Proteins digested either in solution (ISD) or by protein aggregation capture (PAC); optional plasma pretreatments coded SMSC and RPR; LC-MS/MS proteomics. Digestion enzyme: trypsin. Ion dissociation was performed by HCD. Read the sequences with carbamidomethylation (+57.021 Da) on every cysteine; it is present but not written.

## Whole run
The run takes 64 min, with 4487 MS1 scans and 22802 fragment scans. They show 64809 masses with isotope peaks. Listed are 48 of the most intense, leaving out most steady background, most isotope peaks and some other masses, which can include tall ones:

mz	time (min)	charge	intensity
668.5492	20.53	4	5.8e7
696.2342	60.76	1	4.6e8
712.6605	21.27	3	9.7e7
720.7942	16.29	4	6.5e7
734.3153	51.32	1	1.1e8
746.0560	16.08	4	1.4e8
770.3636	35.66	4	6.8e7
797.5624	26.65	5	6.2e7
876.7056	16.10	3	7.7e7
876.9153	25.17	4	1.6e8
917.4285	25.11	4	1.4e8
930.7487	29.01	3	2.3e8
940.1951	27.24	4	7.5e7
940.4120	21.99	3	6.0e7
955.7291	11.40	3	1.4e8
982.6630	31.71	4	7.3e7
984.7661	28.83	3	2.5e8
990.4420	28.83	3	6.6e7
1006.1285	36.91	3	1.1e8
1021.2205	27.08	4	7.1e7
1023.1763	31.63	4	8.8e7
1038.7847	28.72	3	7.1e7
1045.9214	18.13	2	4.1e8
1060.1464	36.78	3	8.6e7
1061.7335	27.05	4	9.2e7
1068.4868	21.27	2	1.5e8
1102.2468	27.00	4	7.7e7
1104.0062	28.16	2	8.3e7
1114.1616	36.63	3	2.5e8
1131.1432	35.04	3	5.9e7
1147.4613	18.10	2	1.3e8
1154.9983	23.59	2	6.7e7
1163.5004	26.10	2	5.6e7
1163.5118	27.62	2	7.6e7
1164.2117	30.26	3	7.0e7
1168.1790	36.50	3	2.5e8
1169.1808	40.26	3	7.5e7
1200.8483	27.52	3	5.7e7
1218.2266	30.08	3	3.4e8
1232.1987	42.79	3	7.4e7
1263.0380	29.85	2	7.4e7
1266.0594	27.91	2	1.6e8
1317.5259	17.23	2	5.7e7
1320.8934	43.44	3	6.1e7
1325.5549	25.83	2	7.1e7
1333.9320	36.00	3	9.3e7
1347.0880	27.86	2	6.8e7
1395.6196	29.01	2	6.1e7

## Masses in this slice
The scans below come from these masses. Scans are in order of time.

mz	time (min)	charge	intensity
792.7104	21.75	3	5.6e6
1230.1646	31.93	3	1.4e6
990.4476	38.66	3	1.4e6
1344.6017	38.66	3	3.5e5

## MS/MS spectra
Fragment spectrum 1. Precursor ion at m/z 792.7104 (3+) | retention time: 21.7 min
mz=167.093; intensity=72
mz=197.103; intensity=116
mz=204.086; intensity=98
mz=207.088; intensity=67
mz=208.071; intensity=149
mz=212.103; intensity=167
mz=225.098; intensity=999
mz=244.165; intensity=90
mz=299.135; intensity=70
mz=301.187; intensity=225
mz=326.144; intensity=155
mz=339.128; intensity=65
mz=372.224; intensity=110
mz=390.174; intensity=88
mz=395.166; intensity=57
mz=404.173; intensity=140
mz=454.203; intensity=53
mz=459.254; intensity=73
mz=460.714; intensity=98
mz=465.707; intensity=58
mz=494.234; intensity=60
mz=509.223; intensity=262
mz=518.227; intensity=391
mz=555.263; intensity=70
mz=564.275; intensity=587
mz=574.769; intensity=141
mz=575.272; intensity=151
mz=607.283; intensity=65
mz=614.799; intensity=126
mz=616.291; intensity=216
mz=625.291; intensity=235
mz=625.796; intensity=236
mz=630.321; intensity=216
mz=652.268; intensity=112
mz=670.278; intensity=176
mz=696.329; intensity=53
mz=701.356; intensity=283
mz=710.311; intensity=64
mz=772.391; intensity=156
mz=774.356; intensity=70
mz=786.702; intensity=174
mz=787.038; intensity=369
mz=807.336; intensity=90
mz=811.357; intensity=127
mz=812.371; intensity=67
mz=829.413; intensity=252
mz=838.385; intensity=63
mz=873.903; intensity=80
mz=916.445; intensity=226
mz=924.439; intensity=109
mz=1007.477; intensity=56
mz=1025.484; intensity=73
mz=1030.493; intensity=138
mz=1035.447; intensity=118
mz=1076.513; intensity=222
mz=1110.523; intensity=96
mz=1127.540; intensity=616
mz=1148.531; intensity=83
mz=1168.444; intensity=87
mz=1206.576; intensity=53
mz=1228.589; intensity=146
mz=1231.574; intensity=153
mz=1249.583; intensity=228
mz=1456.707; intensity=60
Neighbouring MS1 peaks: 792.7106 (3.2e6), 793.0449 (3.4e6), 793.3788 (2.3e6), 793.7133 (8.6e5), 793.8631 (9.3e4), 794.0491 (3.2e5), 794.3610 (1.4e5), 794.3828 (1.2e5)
Best candidate: SHTSEGAHLDITPNSGAAGNSAGPK
ID confidence: secure
Marked peaks: y2 +PK 244.165 | y3 +G 301.187 | y4 +A 372.224 | y5 +S 459.254 | y7 +GN 630.321 | y8 +A 701.356 | y9 +A 772.391 | y10 +G 829.413 | y11 +S 916.445 | y12 +N 1030.493 | y13 +P 1127.540 | y13++ 564.275 | y14 +T 1228.589 | y14++ 614.799 | y16 +DI 1456.707 | y23++ 1076.513 | b2 +SH 225.098 | b3 +T 326.144 | b7 670.278 | b8 +H 807.336 | b8++ 404.173 | b9++ +L 460.714 | b10 +D 1035.447 | b10++ 518.227 | b11 +I 1148.531 | b11++ 574.769 | b12 +T 1249.583 | b12++ 625.291 | b15++ +PNS 774.356 | b17++ +GA 838.385 | b18++ +A 873.903 | y13-NH3 1110.523 | b2-H2O 207.088 | b4-H2O 395.166 | b7-H2O 652.268 | b10-H2O++ 509.223 | b12-H2O 1231.574 | b12-H2O++ 616.291 | a2 197.103 | precursor-H2O+++ 786.702 | precursor-NH3+++ 787.038 | internal PN 212.103 | internal PNS 299.135 | b11++ 13C 575.272 | b12++ 13C 625.796

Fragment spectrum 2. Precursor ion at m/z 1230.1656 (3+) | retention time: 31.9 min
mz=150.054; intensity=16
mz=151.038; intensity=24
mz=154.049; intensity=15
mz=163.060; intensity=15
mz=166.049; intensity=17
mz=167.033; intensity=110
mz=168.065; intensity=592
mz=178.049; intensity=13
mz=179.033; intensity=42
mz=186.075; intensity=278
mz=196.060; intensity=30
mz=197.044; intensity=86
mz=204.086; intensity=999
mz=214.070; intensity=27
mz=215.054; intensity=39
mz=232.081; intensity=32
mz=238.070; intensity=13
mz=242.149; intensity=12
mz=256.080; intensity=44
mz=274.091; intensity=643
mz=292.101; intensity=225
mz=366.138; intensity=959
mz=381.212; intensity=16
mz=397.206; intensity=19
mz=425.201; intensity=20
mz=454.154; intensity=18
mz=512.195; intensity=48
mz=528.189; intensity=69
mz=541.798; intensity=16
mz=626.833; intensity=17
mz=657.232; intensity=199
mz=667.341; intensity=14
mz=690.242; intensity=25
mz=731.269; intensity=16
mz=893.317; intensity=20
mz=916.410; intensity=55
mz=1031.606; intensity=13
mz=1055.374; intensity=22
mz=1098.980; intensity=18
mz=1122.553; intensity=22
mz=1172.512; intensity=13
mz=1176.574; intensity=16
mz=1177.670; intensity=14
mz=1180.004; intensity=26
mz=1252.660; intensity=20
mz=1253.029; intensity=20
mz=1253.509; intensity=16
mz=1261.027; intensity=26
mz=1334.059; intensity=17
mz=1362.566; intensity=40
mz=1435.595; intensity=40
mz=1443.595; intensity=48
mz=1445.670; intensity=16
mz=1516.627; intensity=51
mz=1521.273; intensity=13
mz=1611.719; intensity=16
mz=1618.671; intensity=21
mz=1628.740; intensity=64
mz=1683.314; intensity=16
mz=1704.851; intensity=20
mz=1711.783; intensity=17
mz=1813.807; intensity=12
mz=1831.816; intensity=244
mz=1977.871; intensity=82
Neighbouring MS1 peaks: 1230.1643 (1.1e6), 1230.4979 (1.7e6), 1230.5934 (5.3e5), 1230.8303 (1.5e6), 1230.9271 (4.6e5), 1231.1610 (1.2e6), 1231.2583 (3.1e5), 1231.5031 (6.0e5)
Best candidate: VDLEDFEN[+2059.7349]NTAYAK
ID confidence: probable
Marked peaks: y3 +YAK 381.212 | y6 +NTA 667.341 | y10 1172.512 | HexNAc-2H2O 168.065 | HexNAc-H2O 186.075 | HexNAc 204.086 | NeuAc-H2O 274.091 | NeuAc 292.101 | HexHexNAc 366.138 | HexHexNAcFuc 512.195 | Hex2HexNAc 528.189 | HexHexNAcNeuAc 657.232 | Y1++ 916.410 | Y3++ 1098.980 | Y4++ 1180.004 | Y5++ 1261.027 | Y0 1628.740 | Y1 1831.816 | Y1+Fuc 1977.871

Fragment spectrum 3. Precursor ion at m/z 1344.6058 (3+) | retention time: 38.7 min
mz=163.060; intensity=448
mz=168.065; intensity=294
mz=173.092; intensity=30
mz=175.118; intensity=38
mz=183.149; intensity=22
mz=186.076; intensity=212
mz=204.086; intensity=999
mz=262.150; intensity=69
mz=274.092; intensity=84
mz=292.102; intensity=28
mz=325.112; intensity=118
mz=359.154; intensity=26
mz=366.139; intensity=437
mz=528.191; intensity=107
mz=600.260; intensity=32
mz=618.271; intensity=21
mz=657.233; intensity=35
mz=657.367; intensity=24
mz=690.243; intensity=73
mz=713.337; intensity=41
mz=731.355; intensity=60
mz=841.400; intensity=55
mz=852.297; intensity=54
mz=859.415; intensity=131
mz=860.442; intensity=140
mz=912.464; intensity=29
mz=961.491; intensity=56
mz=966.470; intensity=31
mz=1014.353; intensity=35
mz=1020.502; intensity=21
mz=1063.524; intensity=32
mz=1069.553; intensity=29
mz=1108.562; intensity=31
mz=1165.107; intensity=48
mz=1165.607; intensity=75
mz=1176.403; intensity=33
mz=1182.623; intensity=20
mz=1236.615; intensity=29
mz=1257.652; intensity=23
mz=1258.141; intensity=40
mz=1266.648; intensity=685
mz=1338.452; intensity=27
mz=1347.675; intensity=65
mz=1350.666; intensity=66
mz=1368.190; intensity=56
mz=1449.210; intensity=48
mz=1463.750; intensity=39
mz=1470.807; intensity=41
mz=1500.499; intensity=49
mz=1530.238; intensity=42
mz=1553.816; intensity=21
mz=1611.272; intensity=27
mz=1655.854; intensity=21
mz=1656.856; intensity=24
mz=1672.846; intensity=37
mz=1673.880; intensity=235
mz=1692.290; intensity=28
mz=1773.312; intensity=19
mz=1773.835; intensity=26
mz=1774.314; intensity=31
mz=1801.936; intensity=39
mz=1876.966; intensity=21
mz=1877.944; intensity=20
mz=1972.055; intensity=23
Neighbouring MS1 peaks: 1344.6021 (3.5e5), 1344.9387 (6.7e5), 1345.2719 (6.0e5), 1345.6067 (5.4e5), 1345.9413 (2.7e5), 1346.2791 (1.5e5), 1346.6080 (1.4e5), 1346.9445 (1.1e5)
Best candidate: TAADTTGLQPILNQFTPANISR with an N-glycan of about 1703 Da, composition not settled
ID confidence: probable
Marked peaks: y1 +R 175.118 | y2 +S 262.150 | y6 657.367 | y13 1470.807 | b2 +TA 173.092 | b4 +AD 359.154 | b7 +TTG 618.271 | b8 +L 731.355 | b9 +Q 859.415 | b11 +PI 1069.553 | b12 +L 1182.623 | b16 1672.846 | b7-H2O 600.260 | b8-H2O 713.337 | b9-H2O 841.400 | b12-NH3 1165.607 | HexNAc-2H2O 168.065 | HexNAc-H2O 186.076 | HexNAc 204.086 | HexHexNAc 366.139 | Hex2HexNAc 528.191 | Y2+++ 912.464 | Y3+++ 966.470 | Y4+++ 1020.502 | Y0++ 1165.107 | Y1++ 1266.648 | Y2++ 1368.190 | Y3++ 1449.210 | Y4++ 1530.238 | Y5++ 1611.272

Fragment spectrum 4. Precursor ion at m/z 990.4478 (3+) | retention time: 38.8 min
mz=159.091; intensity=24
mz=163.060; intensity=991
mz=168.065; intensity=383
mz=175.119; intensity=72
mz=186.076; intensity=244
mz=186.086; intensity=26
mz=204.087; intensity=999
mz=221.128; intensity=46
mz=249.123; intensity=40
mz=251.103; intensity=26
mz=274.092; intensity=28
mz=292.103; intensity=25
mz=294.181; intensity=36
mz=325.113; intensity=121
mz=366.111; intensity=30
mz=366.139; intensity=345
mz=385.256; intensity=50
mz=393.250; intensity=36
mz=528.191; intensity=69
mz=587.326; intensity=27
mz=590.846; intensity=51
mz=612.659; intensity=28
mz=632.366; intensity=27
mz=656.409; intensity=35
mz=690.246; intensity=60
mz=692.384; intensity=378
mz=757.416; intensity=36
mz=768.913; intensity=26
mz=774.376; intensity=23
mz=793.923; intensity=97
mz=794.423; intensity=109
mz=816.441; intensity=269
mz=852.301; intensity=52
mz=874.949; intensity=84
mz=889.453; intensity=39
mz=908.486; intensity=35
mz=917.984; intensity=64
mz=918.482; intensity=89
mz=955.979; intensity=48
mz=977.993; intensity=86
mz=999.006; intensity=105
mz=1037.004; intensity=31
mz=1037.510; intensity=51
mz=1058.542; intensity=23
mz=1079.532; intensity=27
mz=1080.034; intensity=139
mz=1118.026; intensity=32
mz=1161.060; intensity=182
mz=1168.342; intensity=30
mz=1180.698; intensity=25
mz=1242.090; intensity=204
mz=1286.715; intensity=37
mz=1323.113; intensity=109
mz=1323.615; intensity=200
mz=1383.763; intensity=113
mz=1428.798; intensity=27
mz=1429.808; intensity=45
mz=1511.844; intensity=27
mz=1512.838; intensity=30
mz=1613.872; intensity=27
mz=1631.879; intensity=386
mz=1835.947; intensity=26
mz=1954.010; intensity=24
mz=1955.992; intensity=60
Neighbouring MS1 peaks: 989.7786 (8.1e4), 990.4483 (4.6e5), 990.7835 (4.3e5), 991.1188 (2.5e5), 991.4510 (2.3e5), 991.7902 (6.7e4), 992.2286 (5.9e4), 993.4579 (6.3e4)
Best candidate: unidentified

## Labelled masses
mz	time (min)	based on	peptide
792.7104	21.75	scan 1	SHTSEGAHLDITPNSGAAGNSAGPK
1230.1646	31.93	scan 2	VDLEDFEN[+2059.7349]NTAYAK
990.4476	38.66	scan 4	no label
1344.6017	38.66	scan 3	TAADTTGLQPILNQFTPANISR plus an N-glycan near 1703 Da; its composition is open